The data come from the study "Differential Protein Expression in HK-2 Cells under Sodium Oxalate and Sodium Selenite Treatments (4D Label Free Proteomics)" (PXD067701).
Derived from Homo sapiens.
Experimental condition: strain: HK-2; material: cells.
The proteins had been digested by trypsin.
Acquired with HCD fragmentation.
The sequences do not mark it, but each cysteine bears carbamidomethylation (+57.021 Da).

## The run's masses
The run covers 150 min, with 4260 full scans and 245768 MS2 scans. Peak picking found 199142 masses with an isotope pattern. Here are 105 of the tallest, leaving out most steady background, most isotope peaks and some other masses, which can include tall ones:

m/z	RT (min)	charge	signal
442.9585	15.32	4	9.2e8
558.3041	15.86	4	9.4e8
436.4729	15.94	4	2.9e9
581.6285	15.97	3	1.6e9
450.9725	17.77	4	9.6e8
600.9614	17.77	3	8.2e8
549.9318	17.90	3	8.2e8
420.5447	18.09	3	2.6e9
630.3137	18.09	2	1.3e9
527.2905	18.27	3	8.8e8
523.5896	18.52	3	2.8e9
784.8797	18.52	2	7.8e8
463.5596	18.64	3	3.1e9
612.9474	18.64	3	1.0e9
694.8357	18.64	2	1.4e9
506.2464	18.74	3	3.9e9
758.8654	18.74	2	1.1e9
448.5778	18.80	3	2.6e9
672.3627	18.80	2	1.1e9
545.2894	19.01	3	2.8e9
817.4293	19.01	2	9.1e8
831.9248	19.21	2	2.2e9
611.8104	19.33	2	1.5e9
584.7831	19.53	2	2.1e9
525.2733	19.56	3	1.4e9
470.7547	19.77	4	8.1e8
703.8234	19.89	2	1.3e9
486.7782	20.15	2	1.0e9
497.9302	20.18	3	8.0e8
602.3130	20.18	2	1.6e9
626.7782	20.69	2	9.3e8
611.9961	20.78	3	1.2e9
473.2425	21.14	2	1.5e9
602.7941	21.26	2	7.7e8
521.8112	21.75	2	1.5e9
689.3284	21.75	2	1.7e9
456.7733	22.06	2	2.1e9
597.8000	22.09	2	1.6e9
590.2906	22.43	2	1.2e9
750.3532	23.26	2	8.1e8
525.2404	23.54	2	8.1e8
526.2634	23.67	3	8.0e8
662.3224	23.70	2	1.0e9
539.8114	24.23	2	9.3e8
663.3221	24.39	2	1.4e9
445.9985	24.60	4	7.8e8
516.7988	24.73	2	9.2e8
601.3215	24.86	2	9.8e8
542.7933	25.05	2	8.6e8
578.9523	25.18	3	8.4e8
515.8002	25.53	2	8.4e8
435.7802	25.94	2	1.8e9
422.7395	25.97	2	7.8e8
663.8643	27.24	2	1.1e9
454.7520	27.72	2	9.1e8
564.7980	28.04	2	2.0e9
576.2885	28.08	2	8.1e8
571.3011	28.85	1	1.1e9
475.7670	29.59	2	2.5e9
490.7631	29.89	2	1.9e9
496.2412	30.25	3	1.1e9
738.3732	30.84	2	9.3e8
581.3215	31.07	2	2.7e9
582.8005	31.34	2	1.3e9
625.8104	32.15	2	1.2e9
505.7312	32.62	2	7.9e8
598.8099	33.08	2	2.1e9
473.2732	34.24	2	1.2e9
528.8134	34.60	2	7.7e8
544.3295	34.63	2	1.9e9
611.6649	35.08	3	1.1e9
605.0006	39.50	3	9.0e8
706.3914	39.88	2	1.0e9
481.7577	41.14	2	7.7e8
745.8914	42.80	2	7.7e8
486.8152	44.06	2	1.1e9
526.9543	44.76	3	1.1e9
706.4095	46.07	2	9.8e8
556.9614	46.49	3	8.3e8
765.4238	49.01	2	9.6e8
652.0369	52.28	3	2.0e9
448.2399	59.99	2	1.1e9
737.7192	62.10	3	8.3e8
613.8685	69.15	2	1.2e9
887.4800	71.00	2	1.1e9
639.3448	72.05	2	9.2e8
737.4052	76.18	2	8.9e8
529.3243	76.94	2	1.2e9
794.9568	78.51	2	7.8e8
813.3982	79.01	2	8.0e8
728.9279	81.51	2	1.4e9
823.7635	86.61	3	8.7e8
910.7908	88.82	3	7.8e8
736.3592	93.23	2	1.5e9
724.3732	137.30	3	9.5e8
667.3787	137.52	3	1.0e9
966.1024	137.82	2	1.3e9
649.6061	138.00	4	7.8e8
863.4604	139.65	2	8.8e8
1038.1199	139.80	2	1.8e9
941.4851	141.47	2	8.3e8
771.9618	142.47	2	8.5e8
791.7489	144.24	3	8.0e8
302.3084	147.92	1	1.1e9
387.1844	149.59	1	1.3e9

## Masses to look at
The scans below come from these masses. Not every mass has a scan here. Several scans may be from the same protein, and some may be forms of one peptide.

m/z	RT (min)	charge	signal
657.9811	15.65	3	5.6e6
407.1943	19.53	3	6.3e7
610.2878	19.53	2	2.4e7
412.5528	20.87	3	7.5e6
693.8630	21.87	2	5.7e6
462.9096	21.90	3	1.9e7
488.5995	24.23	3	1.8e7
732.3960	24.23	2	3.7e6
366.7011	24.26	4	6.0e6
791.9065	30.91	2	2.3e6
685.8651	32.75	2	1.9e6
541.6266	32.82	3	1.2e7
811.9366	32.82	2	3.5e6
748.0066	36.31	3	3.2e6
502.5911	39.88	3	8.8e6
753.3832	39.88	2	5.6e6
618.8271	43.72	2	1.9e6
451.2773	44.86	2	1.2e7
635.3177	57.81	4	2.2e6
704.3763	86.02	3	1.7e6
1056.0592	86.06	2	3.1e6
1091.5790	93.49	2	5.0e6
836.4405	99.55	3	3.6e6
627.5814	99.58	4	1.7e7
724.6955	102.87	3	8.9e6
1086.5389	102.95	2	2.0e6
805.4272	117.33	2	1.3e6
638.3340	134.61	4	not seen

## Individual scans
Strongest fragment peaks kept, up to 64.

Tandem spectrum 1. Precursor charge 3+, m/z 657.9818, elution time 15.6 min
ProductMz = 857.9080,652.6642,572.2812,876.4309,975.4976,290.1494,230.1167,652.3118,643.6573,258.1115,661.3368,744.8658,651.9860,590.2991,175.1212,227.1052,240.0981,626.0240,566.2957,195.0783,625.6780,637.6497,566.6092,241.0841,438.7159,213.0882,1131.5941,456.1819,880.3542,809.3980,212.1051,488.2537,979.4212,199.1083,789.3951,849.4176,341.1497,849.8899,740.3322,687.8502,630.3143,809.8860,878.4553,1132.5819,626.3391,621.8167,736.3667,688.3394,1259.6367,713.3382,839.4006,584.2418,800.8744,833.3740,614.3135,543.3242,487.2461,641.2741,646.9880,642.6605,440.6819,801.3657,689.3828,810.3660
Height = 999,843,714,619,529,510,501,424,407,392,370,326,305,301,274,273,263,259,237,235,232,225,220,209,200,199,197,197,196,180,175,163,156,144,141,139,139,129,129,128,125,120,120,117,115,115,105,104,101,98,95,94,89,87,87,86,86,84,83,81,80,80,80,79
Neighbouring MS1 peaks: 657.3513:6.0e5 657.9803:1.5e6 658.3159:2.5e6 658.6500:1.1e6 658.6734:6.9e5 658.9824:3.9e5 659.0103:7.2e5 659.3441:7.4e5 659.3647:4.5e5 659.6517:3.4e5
Annotation: {"175.1212": "y1+", "290.1494": "y2+", "590.2991": "y5+", "661.3368": "y6+", "789.3951": "y7+", "876.4309": "y8+", "438.7159": "y8++", "975.4976": "y9+", "488.2537": "y9++", "1131.5941": "y11+", "566.2957": "y11++", "1259.6367": "y12+", "687.8502": "y13++", "744.8658": "y14++", "809.3980": "y15++", "857.9080": "y16++", "258.1115": "b2+", "572.2812": "y5-H2O+", "621.8167": "y12-NH3++", "800.8744": "y15-NH3++", "240.0981": "b2-H2O+", "241.0841": "b2-NH3+", "880.3542": "b8-H2O+", "979.4212": "b9-H2O+", "833.3740": "b16-NH3++", "230.1167": "a2+", "651.9860": "precursor-H2O+++", "652.3118": "precursor-NH3+++", "199.1083": "internal EP-CO", "227.1052": "internal EP", "341.1497": "internal PEN", "456.1819": "internal PEND", "584.2418": "internal PENDQ"}
Proposed peptide: QEPENDQGVVSQAGKDDR
Assignment confidence: 99%

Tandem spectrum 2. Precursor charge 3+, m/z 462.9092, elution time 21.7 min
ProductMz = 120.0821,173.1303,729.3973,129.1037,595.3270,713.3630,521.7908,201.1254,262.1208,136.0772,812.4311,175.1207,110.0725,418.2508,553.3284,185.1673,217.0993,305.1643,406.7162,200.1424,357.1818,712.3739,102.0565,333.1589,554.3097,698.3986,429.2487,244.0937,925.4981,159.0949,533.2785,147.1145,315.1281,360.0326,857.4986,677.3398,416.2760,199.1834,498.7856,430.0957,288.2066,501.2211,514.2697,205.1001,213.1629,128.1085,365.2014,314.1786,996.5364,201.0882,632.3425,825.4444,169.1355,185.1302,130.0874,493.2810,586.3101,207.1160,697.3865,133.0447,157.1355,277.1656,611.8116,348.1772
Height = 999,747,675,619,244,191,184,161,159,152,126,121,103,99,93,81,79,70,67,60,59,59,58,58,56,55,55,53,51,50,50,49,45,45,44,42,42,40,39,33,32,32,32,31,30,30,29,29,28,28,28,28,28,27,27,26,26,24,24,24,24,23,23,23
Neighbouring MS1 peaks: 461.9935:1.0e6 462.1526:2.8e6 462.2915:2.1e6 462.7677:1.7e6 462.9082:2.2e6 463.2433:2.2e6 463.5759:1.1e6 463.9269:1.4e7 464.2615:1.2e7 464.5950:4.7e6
Annotation: {"175.1207": "y1+", "288.2066": "y2+", "553.3284": "y4+", "277.1656": "y4++", "713.3630": "y5+", "357.1818": "y5++", "812.4311": "y6+", "406.7162": "y6++", "925.4981": "y7+", "996.5364": "y8+", "498.7856": "y8++", "262.1208": "b2+", "611.8116": "y10-NH3++", "102.0565": "Imm-E", "110.0725": "Imm-H", "120.0821": "Imm-F", "133.0447": "Imm-C(cam)"}
Proposed peptide: FNEALVCHQIR
Assignment confidence: 99%

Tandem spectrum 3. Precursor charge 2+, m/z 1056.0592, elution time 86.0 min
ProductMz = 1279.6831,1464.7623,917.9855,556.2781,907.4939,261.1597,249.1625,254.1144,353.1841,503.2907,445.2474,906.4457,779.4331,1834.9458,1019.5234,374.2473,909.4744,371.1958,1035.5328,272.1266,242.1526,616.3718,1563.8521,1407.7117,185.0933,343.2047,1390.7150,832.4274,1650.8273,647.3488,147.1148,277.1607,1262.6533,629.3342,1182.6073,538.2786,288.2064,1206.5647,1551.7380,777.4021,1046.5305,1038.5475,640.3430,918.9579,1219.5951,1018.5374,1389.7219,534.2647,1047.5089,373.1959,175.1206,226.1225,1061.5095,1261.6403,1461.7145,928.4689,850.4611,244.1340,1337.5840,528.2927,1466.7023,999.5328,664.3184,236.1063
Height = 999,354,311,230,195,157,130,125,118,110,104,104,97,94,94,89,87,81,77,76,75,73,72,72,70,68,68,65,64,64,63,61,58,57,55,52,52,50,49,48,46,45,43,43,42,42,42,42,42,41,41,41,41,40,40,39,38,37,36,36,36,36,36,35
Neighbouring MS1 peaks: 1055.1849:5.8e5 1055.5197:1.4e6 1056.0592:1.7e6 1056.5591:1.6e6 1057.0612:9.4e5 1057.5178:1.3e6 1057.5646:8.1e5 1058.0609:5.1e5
Annotation: {"147.1148": "y1+", "261.1597": "y2+", "374.2473": "y3+", "503.2907": "y4+", "616.3718": "y5+", "779.4331": "y6+", "850.4611": "y7+", "907.4939": "y8+", "1035.5328": "y9+", "1182.6073": "y10+", "1279.6831": "y11+", "640.3430": "y11++", "1407.7117": "y12+", "1464.7623": "y13+", "1563.8521": "y14+", "1650.8273": "y15+", "1834.9458": "y17+", "917.9855": "y17++", "277.1607": "b2+", "647.3488": "b6+", "832.4274": "b8+", "1261.6403": "b12+", "244.1340": "y2-NH3+", "1018.5374": "y9-NH3+", "1262.6533": "y11-NH3+", "1389.7219": "y12-H2O+", "1390.7150": "y12-NH3+", "909.4744": "y17-NH3++", "629.3342": "b6-H2O+", "249.1625": "a2+", "185.0933": "internal PS", "226.1225": "internal QP", "254.1144": "internal PSS-H2O", "272.1266": "internal PSS", "371.1958": "internal PSSV", "556.2781": "internal PSSVGQ", "664.3184": "internal PFQGAY"}
Proposed peptide: LYPSSVGQPFQGAYLEINK
Assignment confidence: 99%

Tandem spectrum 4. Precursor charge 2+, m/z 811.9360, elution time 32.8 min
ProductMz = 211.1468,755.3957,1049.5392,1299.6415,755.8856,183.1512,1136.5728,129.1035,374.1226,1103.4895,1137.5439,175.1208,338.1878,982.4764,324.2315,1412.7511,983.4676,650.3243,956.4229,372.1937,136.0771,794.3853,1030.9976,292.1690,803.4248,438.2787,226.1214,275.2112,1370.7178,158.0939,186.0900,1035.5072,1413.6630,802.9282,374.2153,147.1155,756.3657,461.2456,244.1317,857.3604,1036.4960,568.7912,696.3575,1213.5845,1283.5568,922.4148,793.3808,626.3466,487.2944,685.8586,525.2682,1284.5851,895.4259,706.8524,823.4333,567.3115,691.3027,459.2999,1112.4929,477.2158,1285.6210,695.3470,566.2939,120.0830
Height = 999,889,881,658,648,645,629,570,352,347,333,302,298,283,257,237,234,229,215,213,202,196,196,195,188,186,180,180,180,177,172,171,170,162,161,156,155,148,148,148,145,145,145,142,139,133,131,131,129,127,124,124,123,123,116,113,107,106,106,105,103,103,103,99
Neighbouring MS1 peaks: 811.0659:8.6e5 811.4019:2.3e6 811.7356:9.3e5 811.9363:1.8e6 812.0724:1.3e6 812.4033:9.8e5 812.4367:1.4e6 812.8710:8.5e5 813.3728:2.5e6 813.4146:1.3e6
Annotation: {"175.1208": "y1+", "338.1878": "y2+", "695.3470": "y5+", "823.4333": "y6+", "1049.5392": "y8+", "525.2682": "y8++", "1136.5728": "y9+", "568.7912": "y9++", "1299.6415": "y10+", "650.3243": "y10++", "755.3957": "y12++", "211.1468": "b2+", "324.2315": "b3+", "487.2944": "b4+", "158.0939": "y1-NH3+", "183.1512": "a2+", "459.2999": "a4+", "802.9282": "precursor-H2O++", "803.4248": "precursor-NH3++", "374.2153": "internal PIY", "461.2456": "internal PIYS", "136.0771": "Imm-Y"}
Proposed peptide: LPIYSPEKVEEYR
Assignment confidence: 99%

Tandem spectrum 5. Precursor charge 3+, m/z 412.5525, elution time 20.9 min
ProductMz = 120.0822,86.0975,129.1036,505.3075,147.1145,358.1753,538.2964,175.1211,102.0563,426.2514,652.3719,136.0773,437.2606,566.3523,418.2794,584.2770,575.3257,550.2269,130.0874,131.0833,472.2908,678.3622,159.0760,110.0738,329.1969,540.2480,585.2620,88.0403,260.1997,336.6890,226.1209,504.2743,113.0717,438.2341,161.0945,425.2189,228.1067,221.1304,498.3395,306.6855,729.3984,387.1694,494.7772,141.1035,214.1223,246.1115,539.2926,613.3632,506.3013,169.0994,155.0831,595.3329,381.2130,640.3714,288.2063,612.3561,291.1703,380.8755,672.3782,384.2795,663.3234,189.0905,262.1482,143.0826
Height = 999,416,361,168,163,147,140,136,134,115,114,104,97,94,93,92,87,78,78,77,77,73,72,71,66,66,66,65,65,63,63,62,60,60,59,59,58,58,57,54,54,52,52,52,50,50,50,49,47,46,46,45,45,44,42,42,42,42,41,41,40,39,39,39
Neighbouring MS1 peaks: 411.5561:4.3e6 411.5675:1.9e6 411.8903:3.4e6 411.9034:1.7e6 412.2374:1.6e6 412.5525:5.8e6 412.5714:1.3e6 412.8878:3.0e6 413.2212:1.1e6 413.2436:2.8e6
Annotation: {"147.1145": "y1+", "260.1997": "y2+", "505.3075": "y5+", "652.3719": "y6+", "358.1753": "b4+", "584.2770": "b6+", "129.1036": "y1-H2O+", "130.0874": "y1-NH3+", "226.1209": "b2-H2O+", "88.0403": "a1+", "246.1115": "internal SSA", "86.0975": "Imm-L/I", "102.0563": "Imm-E", "120.0822": "Imm-F"}
Proposed peptide: DKGGPEFSSALK
Assignment confidence: 85%
Competing matches: other, probability 15%

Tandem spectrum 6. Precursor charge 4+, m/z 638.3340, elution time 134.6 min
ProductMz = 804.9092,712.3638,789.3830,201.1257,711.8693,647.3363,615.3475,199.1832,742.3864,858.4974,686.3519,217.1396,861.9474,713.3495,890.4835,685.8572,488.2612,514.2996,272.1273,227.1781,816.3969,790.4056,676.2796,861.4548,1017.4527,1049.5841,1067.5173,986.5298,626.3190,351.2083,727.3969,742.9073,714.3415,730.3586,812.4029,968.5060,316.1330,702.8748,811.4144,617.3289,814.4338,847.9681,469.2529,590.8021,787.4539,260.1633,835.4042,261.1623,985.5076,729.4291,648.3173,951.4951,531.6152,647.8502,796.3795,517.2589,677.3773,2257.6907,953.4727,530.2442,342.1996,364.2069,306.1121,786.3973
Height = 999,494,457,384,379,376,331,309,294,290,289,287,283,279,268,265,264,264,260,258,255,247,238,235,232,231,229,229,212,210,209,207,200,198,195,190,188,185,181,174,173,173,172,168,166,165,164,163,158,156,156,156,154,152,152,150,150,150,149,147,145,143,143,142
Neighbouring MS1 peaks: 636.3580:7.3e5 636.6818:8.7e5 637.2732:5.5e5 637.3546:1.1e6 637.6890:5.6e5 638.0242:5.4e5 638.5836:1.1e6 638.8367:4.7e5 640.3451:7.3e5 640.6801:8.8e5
Annotation: {"351.2083": "y3+", "488.2612": "y4+", "816.3969": "y7+", "953.4727": "y8+", "1067.5173": "y9+", "590.8021": "y10++", "647.3363": "y11++", "711.8693": "y12++", "804.9092": "y13++", "861.4548": "y14++", "968.5060": "y16++", "201.1257": "b2+", "730.3586": "b7+", "685.8572": "b12++", "742.3864": "b13++", "702.8748": "y12-H2O++", "796.3795": "y13-NH3++", "469.2529": "b5-NH3+", "811.4144": "b8-H2O+", "812.4029": "b8-NH3+", "790.4056": "b14-H2O++"}
Proposed peptide: TVGGK[Carbamyl]EDVIWELLNHAQEHFGK
Assignment confidence: 90%

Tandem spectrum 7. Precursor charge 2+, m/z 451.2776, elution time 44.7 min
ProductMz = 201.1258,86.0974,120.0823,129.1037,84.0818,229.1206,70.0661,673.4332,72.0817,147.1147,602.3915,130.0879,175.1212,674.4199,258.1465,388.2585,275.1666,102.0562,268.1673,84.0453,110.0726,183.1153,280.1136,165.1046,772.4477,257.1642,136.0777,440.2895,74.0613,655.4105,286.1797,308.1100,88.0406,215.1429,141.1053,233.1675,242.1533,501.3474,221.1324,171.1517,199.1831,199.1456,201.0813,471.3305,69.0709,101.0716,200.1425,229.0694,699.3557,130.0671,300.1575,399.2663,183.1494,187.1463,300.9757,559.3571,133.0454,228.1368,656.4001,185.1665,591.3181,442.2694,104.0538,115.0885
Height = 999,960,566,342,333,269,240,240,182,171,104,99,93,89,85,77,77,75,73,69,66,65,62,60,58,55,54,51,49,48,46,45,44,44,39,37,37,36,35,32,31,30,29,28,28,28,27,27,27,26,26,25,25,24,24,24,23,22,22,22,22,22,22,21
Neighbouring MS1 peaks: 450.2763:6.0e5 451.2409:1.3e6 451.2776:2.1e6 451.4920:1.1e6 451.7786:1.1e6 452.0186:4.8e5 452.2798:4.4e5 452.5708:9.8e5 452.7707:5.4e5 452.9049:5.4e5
Annotation: {"147.1147": "y1+", "388.2585": "y3+", "501.3474": "y4+", "602.3915": "y5+", "673.4332": "y6+", "229.1206": "b2+", "300.1575": "b3+", "129.1037": "y1-H2O+", "130.0879": "y1-NH3+", "257.1642": "y2-H2O+", "258.1465": "y2-NH3+", "655.4105": "y6-H2O+", "656.4001": "y6-NH3+", "88.0406": "a1+", "201.1258": "a2+", "442.2694": "precursor-H2O++", "187.1463": "internal TL-CO", "215.1429": "internal TL", "242.1533": "internal IQ", "268.1673": "internal LAT-H2O", "286.1797": "internal LAT", "399.2663": "internal LATL", "74.0613": "Imm-T", "84.0453": "Imm-Q-NH3", "84.0818": "Imm-K-NH3", "86.0974": "Imm-L/I", "101.0716": "Imm-Q"}
Proposed peptide: DLATLIQK
Assignment confidence: 99%

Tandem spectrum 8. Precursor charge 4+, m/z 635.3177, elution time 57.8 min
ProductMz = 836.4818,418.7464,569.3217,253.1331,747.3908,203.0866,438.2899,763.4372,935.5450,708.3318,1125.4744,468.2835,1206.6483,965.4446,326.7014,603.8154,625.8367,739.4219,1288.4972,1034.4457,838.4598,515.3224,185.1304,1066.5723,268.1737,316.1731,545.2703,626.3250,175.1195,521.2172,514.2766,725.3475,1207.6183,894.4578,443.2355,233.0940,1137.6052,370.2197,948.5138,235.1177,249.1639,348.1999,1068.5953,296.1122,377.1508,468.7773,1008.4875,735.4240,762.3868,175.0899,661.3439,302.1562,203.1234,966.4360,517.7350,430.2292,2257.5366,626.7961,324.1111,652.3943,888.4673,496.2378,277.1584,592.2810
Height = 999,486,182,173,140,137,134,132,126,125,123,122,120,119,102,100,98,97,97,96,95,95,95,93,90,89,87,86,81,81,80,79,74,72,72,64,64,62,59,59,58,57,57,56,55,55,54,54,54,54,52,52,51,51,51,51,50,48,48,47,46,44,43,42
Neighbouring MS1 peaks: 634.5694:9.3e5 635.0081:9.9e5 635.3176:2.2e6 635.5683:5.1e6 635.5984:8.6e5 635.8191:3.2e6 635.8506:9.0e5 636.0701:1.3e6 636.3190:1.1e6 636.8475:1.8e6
Annotation: {"175.1195": "y1+", "515.3224": "y5+", "652.3943": "y6+", "326.7014": "y6++", "739.4219": "y7+", "370.2197": "y7++", "836.4818": "y8+", "418.7464": "y8++", "935.5450": "y9+", "468.2835": "y9++", "1066.5723": "y10+", "1137.6052": "y11+", "569.3217": "y11++", "430.2292": "b4+", "545.2703": "b5+", "708.3318": "b6+", "965.4446": "b8+", "1125.4744": "b9+", "1288.4972": "b10+", "175.0899": "internal AM-CO", "185.1304": "internal LA", "203.0866": "internal AM", "277.1584": "internal YL", "302.1562": "internal AMV", "316.1731": "internal LAM"}
Proposed peptide: KSVDDYQECYLAMVPSHAVVAR
Assignment confidence: 99%

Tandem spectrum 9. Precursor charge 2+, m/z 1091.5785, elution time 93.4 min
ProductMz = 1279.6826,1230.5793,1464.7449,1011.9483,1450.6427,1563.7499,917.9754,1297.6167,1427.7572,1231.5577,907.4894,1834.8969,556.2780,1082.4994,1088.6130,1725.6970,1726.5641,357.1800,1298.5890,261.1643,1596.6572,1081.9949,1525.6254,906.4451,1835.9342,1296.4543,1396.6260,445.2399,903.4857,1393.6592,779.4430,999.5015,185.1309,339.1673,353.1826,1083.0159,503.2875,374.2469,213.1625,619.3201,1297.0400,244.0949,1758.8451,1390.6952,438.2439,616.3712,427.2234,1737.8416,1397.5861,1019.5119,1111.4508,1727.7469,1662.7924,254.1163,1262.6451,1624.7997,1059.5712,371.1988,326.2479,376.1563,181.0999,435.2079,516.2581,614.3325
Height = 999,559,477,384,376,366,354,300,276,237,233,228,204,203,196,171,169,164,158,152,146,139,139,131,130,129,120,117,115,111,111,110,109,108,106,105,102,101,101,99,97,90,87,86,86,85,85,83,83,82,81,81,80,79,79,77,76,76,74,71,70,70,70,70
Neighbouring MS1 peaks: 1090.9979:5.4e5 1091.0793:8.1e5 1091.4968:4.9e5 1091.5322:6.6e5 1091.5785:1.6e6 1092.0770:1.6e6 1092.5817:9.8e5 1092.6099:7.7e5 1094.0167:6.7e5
Against scan 3, the neutral mass is about 71.04 Da heavier. The peaks in common include that scan's y3+, y4+, y5+, y6+, y8+, y11+, y13+ and y17++.
Annotation: {"374.2469": "y3+", "503.2875": "y4+", "616.3712": "y5+", "779.4430": "y6+", "907.4894": "y8+", "1279.6826": "y11+", "1464.7449": "y13+", "1834.8969": "y17+", "917.9754": "y17++", "999.5015": "y18++", "185.1309": "b2+", "445.2399": "b4+", "619.3201": "b6+", "1262.6451": "y11-NH3+", "1390.6952": "y12-NH3+", "1662.7924": "b16-NH3+", "339.1673": "internal EIN-H2O", "357.1800": "internal EIN", "556.2780": "internal PSSVGQ"}
Proposed peptide: ALYPSSVGQPFQGAYLEINK
Assignment confidence: 99%

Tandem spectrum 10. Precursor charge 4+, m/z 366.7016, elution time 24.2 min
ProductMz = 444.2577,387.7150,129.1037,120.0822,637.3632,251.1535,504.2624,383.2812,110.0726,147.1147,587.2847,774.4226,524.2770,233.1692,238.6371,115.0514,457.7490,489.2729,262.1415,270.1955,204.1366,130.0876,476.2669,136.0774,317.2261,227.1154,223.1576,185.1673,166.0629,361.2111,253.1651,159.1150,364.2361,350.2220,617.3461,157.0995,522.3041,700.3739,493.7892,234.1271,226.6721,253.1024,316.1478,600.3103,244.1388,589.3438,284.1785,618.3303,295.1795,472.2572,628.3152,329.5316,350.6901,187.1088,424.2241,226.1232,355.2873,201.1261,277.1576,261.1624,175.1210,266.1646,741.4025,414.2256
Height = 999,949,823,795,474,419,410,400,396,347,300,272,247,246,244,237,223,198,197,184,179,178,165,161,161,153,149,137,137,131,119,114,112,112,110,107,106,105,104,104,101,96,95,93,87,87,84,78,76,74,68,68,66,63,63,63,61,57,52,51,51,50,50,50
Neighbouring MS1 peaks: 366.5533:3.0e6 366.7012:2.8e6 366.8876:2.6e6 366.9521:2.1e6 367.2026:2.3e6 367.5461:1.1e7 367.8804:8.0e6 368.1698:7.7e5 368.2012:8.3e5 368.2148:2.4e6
Annotation: {"147.1147": "y1+", "284.1785": "y2+", "472.2572": "y4+", "587.2847": "y5+", "700.3739": "y6+", "350.6901": "y6++", "234.1271": "y6+++", "424.2241": "y7++", "504.2624": "b4+", "617.3461": "b5+", "129.1037": "y1-H2O+", "130.0876": "y1-NH3+", "266.1646": "y2-H2O+", "227.1154": "b2-NH3+", "476.2669": "a4+", "489.2729": "internal LFLD", "110.0726": "Imm-H", "120.0822": "Imm-F", "136.0774": "Imm-Y"}
Proposed peptide: SRPYLFLDSTHK
Assignment confidence: 99%

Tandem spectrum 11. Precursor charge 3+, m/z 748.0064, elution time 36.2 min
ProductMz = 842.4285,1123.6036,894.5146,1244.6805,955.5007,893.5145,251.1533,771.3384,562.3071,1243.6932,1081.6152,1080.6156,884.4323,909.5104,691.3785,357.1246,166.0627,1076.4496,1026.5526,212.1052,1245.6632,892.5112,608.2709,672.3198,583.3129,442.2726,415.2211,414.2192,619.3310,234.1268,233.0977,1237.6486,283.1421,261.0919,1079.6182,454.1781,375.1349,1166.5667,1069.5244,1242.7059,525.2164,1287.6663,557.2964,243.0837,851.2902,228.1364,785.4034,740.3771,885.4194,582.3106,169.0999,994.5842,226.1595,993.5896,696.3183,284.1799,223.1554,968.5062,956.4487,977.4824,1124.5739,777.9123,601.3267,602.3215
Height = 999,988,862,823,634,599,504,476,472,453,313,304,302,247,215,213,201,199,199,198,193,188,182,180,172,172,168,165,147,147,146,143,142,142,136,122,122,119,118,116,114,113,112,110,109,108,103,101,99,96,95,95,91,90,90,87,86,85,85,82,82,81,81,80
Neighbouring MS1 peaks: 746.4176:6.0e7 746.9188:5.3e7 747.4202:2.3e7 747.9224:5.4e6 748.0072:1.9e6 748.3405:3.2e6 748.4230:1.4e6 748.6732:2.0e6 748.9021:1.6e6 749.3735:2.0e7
Annotation: {"608.2709": "y4+", "771.3384": "y5+", "1166.5667": "y9+", "1076.4496": "b9+"}
Proposed peptide: PKPECEGYDPNALYCICR
Assignment confidence: 50%
Competing matches: other, probability 50%

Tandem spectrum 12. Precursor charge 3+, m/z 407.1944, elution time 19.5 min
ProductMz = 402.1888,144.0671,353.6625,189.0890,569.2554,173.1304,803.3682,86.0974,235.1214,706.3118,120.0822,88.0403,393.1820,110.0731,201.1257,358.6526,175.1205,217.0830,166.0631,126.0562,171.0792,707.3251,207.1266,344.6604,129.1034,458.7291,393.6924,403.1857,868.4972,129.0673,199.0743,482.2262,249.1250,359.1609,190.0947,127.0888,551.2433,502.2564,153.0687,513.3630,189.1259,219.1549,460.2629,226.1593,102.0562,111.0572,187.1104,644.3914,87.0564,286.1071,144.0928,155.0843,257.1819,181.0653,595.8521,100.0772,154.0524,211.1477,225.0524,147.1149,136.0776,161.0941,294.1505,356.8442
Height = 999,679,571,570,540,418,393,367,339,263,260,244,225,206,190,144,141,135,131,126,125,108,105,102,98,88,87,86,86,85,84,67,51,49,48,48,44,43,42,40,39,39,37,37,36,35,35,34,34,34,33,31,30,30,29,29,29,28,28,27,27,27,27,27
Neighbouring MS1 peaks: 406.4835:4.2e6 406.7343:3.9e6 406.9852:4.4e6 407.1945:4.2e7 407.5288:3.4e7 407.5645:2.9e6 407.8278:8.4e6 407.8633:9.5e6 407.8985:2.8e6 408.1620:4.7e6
Annotation: {"175.1205": "y1+", "482.2262": "y3+", "569.2554": "y4+", "706.3118": "y5+", "353.6625": "y5++", "803.3682": "y6+", "402.1888": "y6++", "458.7291": "y7++", "502.2564": "y8++", "217.0830": "b2+", "551.2433": "y4-H2O+", "344.6604": "y5-H2O++", "393.1820": "y6-H2O++", "199.0743": "b2-H2O+", "286.1071": "b3-H2O+", "88.0403": "a1+", "189.0890": "a2+", "173.1304": "internal SL-CO", "201.1257": "internal SL", "207.1266": "internal PH-CO", "211.1477": "internal LP", "235.1214": "internal PH", "86.0974": "Imm-L/I", "110.0731": "Imm-H", "120.0822": "Imm-F", "190.0947": "a2+ isotope"}
Proposed peptide: DTSLPHSCFR
Assignment confidence: 99%

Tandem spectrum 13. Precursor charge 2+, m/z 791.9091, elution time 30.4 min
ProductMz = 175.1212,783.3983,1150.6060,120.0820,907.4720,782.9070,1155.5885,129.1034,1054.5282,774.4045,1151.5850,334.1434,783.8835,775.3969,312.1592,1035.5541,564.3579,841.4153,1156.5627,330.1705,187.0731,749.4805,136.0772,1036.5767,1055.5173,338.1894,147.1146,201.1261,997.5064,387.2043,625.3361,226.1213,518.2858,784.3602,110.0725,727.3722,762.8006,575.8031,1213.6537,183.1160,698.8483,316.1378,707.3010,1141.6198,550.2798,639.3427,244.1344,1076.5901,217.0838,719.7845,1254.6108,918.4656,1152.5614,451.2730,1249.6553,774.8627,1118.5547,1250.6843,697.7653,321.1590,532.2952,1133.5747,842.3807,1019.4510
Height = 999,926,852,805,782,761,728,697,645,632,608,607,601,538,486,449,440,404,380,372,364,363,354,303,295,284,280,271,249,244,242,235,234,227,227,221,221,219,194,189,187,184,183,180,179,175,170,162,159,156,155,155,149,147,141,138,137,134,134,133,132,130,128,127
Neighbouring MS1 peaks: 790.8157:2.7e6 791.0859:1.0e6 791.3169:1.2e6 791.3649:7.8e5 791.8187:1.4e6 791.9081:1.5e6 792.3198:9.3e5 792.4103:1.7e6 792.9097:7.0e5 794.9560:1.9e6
Annotation: {"175.1212": "y1+", "338.1894": "y2+", "451.2730": "y3+", "564.3579": "y4+", "907.4720": "y7+", "1035.5541": "y8+", "518.2858": "y8++", "1150.6060": "y9+", "575.8031": "y9++", "1249.6553": "y10+", "625.3361": "y10++", "727.3722": "y12++", "187.0731": "b2+", "334.1434": "b3+", "1019.4510": "b9+", "321.1590": "y2-NH3+", "1133.5747": "y9-NH3+", "316.1378": "b3-H2O+", "782.9070": "precursor-H2O++", "783.3983": "precursor-NH3++", "120.0820": "Imm-F", "136.0772": "Imm-Y"}
Proposed peptide: EGFVDKNNDLLYR
Assignment confidence: 99%

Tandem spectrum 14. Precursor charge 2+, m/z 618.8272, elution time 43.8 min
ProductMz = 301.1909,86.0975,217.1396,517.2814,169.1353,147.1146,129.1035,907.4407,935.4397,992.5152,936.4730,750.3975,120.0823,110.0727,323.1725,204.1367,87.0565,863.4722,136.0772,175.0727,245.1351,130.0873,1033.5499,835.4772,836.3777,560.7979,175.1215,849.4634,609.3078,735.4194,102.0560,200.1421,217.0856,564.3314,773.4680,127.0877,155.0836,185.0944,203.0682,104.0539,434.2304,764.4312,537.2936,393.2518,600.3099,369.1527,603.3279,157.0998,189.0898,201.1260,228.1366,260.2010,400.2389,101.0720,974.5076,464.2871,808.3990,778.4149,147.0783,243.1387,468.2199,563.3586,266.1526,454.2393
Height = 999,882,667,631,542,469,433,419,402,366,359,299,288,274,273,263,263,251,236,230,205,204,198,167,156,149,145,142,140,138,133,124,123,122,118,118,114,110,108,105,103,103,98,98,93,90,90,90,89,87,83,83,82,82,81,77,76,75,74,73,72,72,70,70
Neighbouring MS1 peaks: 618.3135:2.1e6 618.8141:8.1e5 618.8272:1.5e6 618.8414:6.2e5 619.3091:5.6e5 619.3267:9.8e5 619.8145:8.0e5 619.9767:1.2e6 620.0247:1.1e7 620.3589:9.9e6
Annotation: {"147.1146": "y1+", "393.2518": "y3+", "464.2871": "y4+", "563.3586": "y5+", "735.4194": "y7+", "863.4722": "y9+", "992.5152": "y10+", "245.1351": "b2+", "129.1035": "y1-H2O+", "130.0873": "y1-NH3+", "974.5076": "y10-H2O+", "217.1396": "a2+", "86.0975": "Imm-L/I", "102.0560": "Imm-E", "104.0539": "Imm-M", "120.0823": "Imm-F"}
Proposed peptide: LMEGAGDVAFVK
Assignment confidence: 99%

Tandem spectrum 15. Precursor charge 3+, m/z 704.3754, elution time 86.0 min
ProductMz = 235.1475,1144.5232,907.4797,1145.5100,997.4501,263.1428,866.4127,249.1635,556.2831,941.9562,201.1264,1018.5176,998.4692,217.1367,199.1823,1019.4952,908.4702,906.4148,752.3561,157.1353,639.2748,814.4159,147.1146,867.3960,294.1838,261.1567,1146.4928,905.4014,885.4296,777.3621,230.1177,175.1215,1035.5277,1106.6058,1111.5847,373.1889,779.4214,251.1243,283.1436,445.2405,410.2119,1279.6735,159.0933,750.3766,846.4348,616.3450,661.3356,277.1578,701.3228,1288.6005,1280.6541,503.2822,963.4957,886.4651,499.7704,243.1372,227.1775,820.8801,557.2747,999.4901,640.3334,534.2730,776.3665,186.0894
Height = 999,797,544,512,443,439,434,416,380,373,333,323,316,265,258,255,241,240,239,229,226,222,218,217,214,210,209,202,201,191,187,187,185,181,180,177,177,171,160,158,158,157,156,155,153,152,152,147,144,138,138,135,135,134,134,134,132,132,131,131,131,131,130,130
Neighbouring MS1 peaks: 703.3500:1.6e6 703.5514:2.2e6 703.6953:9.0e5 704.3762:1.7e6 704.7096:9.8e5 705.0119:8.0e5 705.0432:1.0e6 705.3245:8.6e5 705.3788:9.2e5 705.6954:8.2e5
The same neutral mass as scan 3, in a different charge state and at about the same time. Recurring here: that scan's y1+, y2+, y4+, y6+, y8+, y9+, y11+ and y11++.
Annotation: {"147.1146": "y1+", "261.1567": "y2+", "503.2822": "y4+", "779.4214": "y6+", "907.4797": "y8+", "1035.5277": "y9+", "1279.6735": "y11+", "640.3334": "y11++", "999.4901": "y18++", "277.1578": "b2+", "243.1372": "y4-H2O++", "445.2405": "y8-H2O++", "1018.5176": "y9-NH3+", "814.4159": "b8-H2O+", "249.1635": "a2+", "373.1889": "internal QPF"}
Proposed peptide: LYPSSVGQPFQGAYLEINK
Assignment confidence: 99%

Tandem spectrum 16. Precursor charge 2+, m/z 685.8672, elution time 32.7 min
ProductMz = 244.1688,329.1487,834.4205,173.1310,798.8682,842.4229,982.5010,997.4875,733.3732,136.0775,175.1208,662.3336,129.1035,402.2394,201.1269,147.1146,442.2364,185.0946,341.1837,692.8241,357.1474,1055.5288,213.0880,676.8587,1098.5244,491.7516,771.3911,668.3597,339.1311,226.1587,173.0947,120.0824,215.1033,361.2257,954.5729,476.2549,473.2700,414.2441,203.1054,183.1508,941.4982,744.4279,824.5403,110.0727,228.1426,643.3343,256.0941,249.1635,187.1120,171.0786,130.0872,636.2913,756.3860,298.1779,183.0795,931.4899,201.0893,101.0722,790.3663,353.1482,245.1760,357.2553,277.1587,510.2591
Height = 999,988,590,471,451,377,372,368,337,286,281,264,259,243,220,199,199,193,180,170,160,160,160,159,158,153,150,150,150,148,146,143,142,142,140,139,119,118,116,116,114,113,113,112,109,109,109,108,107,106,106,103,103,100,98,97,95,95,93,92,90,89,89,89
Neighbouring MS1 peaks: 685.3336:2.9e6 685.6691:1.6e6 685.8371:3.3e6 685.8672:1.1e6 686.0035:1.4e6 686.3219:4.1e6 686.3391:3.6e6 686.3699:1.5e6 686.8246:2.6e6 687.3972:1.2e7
Annotation: {"175.1208": "y1+", "643.3343": "y5+", "771.3911": "y6+", "842.4229": "y7+", "941.4982": "y8+", "1055.5288": "y9+", "203.1054": "b2+", "185.0946": "b2-H2O+", "298.1779": "b3-H2O+", "676.8587": "precursor-H2O++", "101.0722": "Imm-Q", "136.0775": "Imm-Y"}
Proposed peptide: TTLNVAQAYYAR
Assignment confidence: 95%

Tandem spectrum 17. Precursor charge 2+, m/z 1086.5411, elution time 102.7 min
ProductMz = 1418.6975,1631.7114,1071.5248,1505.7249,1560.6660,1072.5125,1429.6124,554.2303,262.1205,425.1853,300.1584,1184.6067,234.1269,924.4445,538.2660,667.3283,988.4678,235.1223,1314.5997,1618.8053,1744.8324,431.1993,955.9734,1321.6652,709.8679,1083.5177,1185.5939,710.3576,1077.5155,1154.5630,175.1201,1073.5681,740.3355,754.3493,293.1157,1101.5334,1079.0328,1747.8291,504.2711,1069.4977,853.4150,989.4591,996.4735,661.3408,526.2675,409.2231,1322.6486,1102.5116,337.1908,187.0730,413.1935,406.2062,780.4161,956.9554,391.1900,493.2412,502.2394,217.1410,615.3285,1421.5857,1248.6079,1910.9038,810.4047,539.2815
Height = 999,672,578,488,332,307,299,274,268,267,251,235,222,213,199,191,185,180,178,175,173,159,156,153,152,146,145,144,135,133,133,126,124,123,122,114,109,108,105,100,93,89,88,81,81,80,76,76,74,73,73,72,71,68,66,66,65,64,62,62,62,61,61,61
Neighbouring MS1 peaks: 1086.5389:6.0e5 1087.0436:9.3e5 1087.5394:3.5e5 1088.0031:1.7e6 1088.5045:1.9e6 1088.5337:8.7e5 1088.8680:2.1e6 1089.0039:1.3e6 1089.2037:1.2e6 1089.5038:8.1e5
Annotation: {"175.1201": "y1+", "409.2231": "y3+", "538.2660": "y4+", "740.3355": "y6+", "853.4150": "y7+", "924.4445": "y8+", "1071.5248": "y9+", "1184.6067": "y10+", "1321.6652": "y11+", "661.3408": "y11++", "1418.6975": "y12+", "709.8679": "y12++", "1505.7249": "y13+", "1618.8053": "y14+", "1910.9038": "y16+", "955.9734": "y16++", "262.1205": "b2+", "425.1853": "b3+", "554.2303": "b4+", "754.3493": "b6+", "988.4678": "b8+", "1101.5334": "b9+", "1248.6079": "b10+", "1083.5177": "b9-H2O+", "234.1269": "a2+", "1077.5155": "precursor-H2O++", "235.1223": "internal PH", "293.1157": "internal YE"}
Proposed peptide: NFYELSPHIFALSDEAYR
Assignment confidence: 99%

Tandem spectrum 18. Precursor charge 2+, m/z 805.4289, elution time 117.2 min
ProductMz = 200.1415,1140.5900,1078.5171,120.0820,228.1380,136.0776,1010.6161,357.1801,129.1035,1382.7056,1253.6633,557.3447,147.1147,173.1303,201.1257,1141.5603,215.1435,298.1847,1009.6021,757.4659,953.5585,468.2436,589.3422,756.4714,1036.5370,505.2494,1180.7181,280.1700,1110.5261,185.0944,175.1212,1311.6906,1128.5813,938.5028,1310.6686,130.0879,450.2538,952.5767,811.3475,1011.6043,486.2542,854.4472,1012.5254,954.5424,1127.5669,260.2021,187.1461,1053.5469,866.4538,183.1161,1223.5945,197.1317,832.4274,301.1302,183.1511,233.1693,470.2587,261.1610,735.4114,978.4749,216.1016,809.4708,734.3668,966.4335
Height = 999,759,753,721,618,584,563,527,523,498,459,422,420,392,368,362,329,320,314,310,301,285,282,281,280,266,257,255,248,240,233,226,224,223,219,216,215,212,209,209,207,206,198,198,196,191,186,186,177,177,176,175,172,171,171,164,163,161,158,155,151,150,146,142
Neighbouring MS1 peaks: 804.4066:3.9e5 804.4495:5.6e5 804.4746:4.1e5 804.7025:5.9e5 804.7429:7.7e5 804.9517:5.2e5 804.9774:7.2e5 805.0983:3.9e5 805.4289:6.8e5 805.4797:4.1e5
Annotation: {"175.1212": "y1+", "450.2538": "y3+", "809.4708": "y6+", "938.5028": "y7+", "1053.5469": "y8+", "1140.5900": "y9+", "1253.6633": "y10+", "1382.7056": "y11+", "228.1380": "b2+", "357.1801": "b3+", "470.2587": "b4+", "1036.5370": "y8-NH3+", "200.1415": "a2+", "120.0820": "Imm-F"}
Proposed peptide: NIEISDEFLVQFR
Assignment confidence: 99%

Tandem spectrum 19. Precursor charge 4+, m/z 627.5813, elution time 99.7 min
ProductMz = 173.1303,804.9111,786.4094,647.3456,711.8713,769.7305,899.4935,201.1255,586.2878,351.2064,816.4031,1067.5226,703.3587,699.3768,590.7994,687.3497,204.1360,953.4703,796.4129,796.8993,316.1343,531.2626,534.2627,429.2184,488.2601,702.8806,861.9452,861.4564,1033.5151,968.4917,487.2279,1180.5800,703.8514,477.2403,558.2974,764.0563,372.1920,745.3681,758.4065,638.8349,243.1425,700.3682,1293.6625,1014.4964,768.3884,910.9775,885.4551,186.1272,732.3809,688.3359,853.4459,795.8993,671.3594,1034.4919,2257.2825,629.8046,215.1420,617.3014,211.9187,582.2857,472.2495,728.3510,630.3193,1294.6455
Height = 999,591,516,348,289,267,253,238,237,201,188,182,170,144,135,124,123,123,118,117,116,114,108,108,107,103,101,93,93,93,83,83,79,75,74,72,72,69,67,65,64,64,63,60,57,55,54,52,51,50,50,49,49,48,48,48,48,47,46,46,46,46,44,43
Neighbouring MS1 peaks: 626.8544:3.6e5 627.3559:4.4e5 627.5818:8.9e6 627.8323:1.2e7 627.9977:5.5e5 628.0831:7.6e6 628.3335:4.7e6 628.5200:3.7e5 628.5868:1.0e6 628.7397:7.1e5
Relative to scan 6, the neutral mass is about 43.01 Da lighter. Recurring here: scan 6's y8+, y9+, y10++, y11++, y12++, y13++, y14++ and y16++. Moved by the same mass: scan 6's b7+ to 687.3497.
Annotation: {"204.1360": "y2+", "351.2064": "y3+", "488.2601": "y4+", "617.3014": "y5+", "745.3681": "y6+", "816.4031": "y7+", "953.4703": "y8+", "477.2403": "y8++", "1067.5226": "y9+", "534.2627": "y9++", "1180.5800": "y10+", "590.7994": "y10++", "1293.6625": "y11+", "647.3456": "y11++", "711.8713": "y12++", "804.9111": "y13++", "861.4564": "y14++", "910.9775": "y15++", "968.4917": "y16++", "769.7305": "y20+++", "201.1255": "b2+", "687.3497": "b7+", "786.4094": "b8+", "899.4935": "b9+", "186.1272": "y2-H2O+", "728.3510": "y6-NH3+", "582.2857": "y10-NH3++", "638.8349": "y11-NH3++", "703.3587": "y12-NH3++", "795.8993": "y13-H2O++", "768.3884": "b8-H2O+", "173.1303": "a2+", "316.1343": "internal WE", "372.1920": "internal GGKE", "429.2184": "internal IWE"}
Proposed peptide: TVGGKEDVIWELLNHAQEHFGK
Assignment confidence: 99%

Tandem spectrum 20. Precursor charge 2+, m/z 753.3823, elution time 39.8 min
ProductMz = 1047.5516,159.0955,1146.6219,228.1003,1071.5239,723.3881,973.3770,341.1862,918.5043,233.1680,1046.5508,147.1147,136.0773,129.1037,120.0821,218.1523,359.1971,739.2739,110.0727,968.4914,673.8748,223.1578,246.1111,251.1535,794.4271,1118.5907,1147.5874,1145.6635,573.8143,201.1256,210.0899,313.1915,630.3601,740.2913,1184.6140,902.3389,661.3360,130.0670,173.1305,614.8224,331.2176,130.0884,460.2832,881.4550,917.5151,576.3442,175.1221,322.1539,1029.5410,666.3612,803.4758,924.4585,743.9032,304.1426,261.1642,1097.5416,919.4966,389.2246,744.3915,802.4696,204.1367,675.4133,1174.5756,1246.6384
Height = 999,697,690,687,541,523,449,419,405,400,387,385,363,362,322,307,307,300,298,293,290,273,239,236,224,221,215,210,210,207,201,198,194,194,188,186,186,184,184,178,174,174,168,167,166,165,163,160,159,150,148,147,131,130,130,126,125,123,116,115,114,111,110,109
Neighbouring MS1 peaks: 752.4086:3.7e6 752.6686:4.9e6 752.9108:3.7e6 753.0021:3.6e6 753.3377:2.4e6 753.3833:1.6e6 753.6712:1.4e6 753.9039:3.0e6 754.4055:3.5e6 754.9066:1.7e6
Relative to scan 17, this peptide measures about 666.32 Da lighter. Shared peaks include scan 17's y1+, y8+, y9+, y10+ and y11++. Shifted by that mass: that scan's b8+ to 322.1539 (b3+ here).
Annotation: {"175.1221": "y1+", "924.4585": "y8+", "1071.5239": "y9+", "1184.6140": "y10+", "661.3360": "y11++", "322.1539": "b3+", "968.4914": "b9+", "1097.5416": "b10+", "304.1426": "b3-H2O+", "744.3915": "precursor-H2O++", "110.0727": "Imm-H", "120.0821": "Imm-F", "136.0773": "Imm-Y"}
Proposed peptide: SPHIFALSDEAYR
Assignment confidence: 85%
Competing matches: other, probability 15%

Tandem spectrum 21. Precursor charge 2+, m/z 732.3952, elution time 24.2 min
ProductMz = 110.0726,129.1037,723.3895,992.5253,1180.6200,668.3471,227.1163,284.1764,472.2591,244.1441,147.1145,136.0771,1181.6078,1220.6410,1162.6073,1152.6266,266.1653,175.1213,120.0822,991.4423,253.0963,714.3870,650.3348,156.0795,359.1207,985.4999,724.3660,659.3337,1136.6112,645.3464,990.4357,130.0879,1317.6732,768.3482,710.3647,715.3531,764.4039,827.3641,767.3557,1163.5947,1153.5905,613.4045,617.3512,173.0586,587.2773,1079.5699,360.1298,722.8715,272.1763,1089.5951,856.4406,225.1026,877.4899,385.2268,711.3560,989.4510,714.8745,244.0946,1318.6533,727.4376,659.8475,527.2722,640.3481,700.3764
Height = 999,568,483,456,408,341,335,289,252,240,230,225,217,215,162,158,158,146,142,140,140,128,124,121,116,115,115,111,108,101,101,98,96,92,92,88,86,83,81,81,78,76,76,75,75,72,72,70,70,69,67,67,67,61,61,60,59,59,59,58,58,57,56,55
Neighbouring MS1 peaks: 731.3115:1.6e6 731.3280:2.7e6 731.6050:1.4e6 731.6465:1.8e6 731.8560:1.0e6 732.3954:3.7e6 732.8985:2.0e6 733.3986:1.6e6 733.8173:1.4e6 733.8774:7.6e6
Same neutral mass as scan 10, at another charge and at about the same time. Shared peaks include that scan's b5+, y1+, y2+, y4+, y5+ and y6+.
Annotation: {"147.1145": "y1+", "284.1764": "y2+", "385.2268": "y3+", "472.2591": "y4+", "587.2773": "y5+", "700.3764": "y6+", "1220.6410": "y10+", "244.1441": "b2+", "617.3512": "b5+", "764.4039": "b6+", "877.4899": "b7+", "992.5253": "b8+", "1079.5699": "b9+", "1180.6200": "b10+", "1317.6732": "b11+", "659.3337": "b11++", "129.1037": "y1-H2O+", "130.0879": "y1-NH3+", "266.1653": "y2-H2O+", "227.1163": "b2-NH3+", "1162.6073": "b10-H2O+", "1163.5947": "b10-NH3+", "650.3348": "b11-H2O++", "1152.6266": "a10+", "723.3895": "precursor-H2O++", "110.0726": "Imm-H", "120.0822": "Imm-F", "136.0771": "Imm-Y"}
Proposed peptide: SRPYLFLDSTHK
Assignment confidence: 99%

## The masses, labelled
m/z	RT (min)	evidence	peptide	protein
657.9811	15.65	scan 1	QEPENDQGVVSQAGKDDR	DIDO1
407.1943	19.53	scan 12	DTSLPHSCFR	MYO1B
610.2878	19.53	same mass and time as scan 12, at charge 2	DTSLPHSCFR	MYO1B
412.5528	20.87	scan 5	DKGGPEFSSALK	-
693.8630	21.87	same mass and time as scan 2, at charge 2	FNEALVCHQIR	MYO1B
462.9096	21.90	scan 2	FNEALVCHQIR	MYO1B
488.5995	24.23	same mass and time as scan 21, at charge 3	SRPYLFLDSTHK	MYO1B
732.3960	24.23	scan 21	SRPYLFLDSTHK	MYO1B
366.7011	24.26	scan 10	SRPYLFLDSTHK	MYO1B
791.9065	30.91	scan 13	EGFVDKNNDLLYR	MYO1B
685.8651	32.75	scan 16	TTLNVAQAYYAR	MYO1B
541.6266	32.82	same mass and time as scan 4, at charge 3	LPIYSPEKVEEYR	MYO1B
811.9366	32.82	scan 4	LPIYSPEKVEEYR	MYO1B
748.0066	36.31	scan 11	PKPECEGYDPNALYCICR (only a guess)	DIDO1, if the peptide is right
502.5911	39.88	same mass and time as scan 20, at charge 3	SPHIFALSDEAYR	MYO1B
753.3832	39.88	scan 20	SPHIFALSDEAYR	MYO1B
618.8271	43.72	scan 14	LMEGAGDVAFVK	TF of Bos taurus, a contaminant
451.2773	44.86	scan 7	DLATLIQK	MYO1B
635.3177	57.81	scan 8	KSVDDYQECYLAMVPSHAVVAR	TF of Bos taurus, a contaminant
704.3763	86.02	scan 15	LYPSSVGQPFQGAYLEINK	MYO1B
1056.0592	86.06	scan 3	LYPSSVGQPFQGAYLEINK	MYO1B
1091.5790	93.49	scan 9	ALYPSSVGQPFQGAYLEINK	MYO1B
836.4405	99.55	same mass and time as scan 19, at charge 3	TVGGKEDVIWELLNHAQEHFGK	TF of Bos taurus, a contaminant
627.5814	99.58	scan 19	TVGGKEDVIWELLNHAQEHFGK	TF of Bos taurus, a contaminant
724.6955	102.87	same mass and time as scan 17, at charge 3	NFYELSPHIFALSDEAYR	MYO1B
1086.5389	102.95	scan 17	NFYELSPHIFALSDEAYR	MYO1B
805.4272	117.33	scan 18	NIEISDEFLVQFR	MYO1B
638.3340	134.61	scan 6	TVGGK[Carbamyl]EDVIWELLNHAQEHFGK	TF of Bos taurus, a contaminant

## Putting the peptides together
- Scans 2, 3, 4, 7, 9, 10, 12, 13, 15, 16, 17, 18, 20 and 21: 12 peptides of Unconventional myosin-Ib (MYO1B, O43795). These scans cover residues 61-73, 76-93, 338-349, 502-511, 524-536, 607-617, 706-713, 901-912, 953-972 and 1090-1102 of its 1136 residues.
- Scans 6, 8, 14 and 19: 3 peptides of Serotransferrin (TF, Q29443, Bos taurus), a common contaminant. These scans cover residues 218-229 and 256-299 of its 704 residues.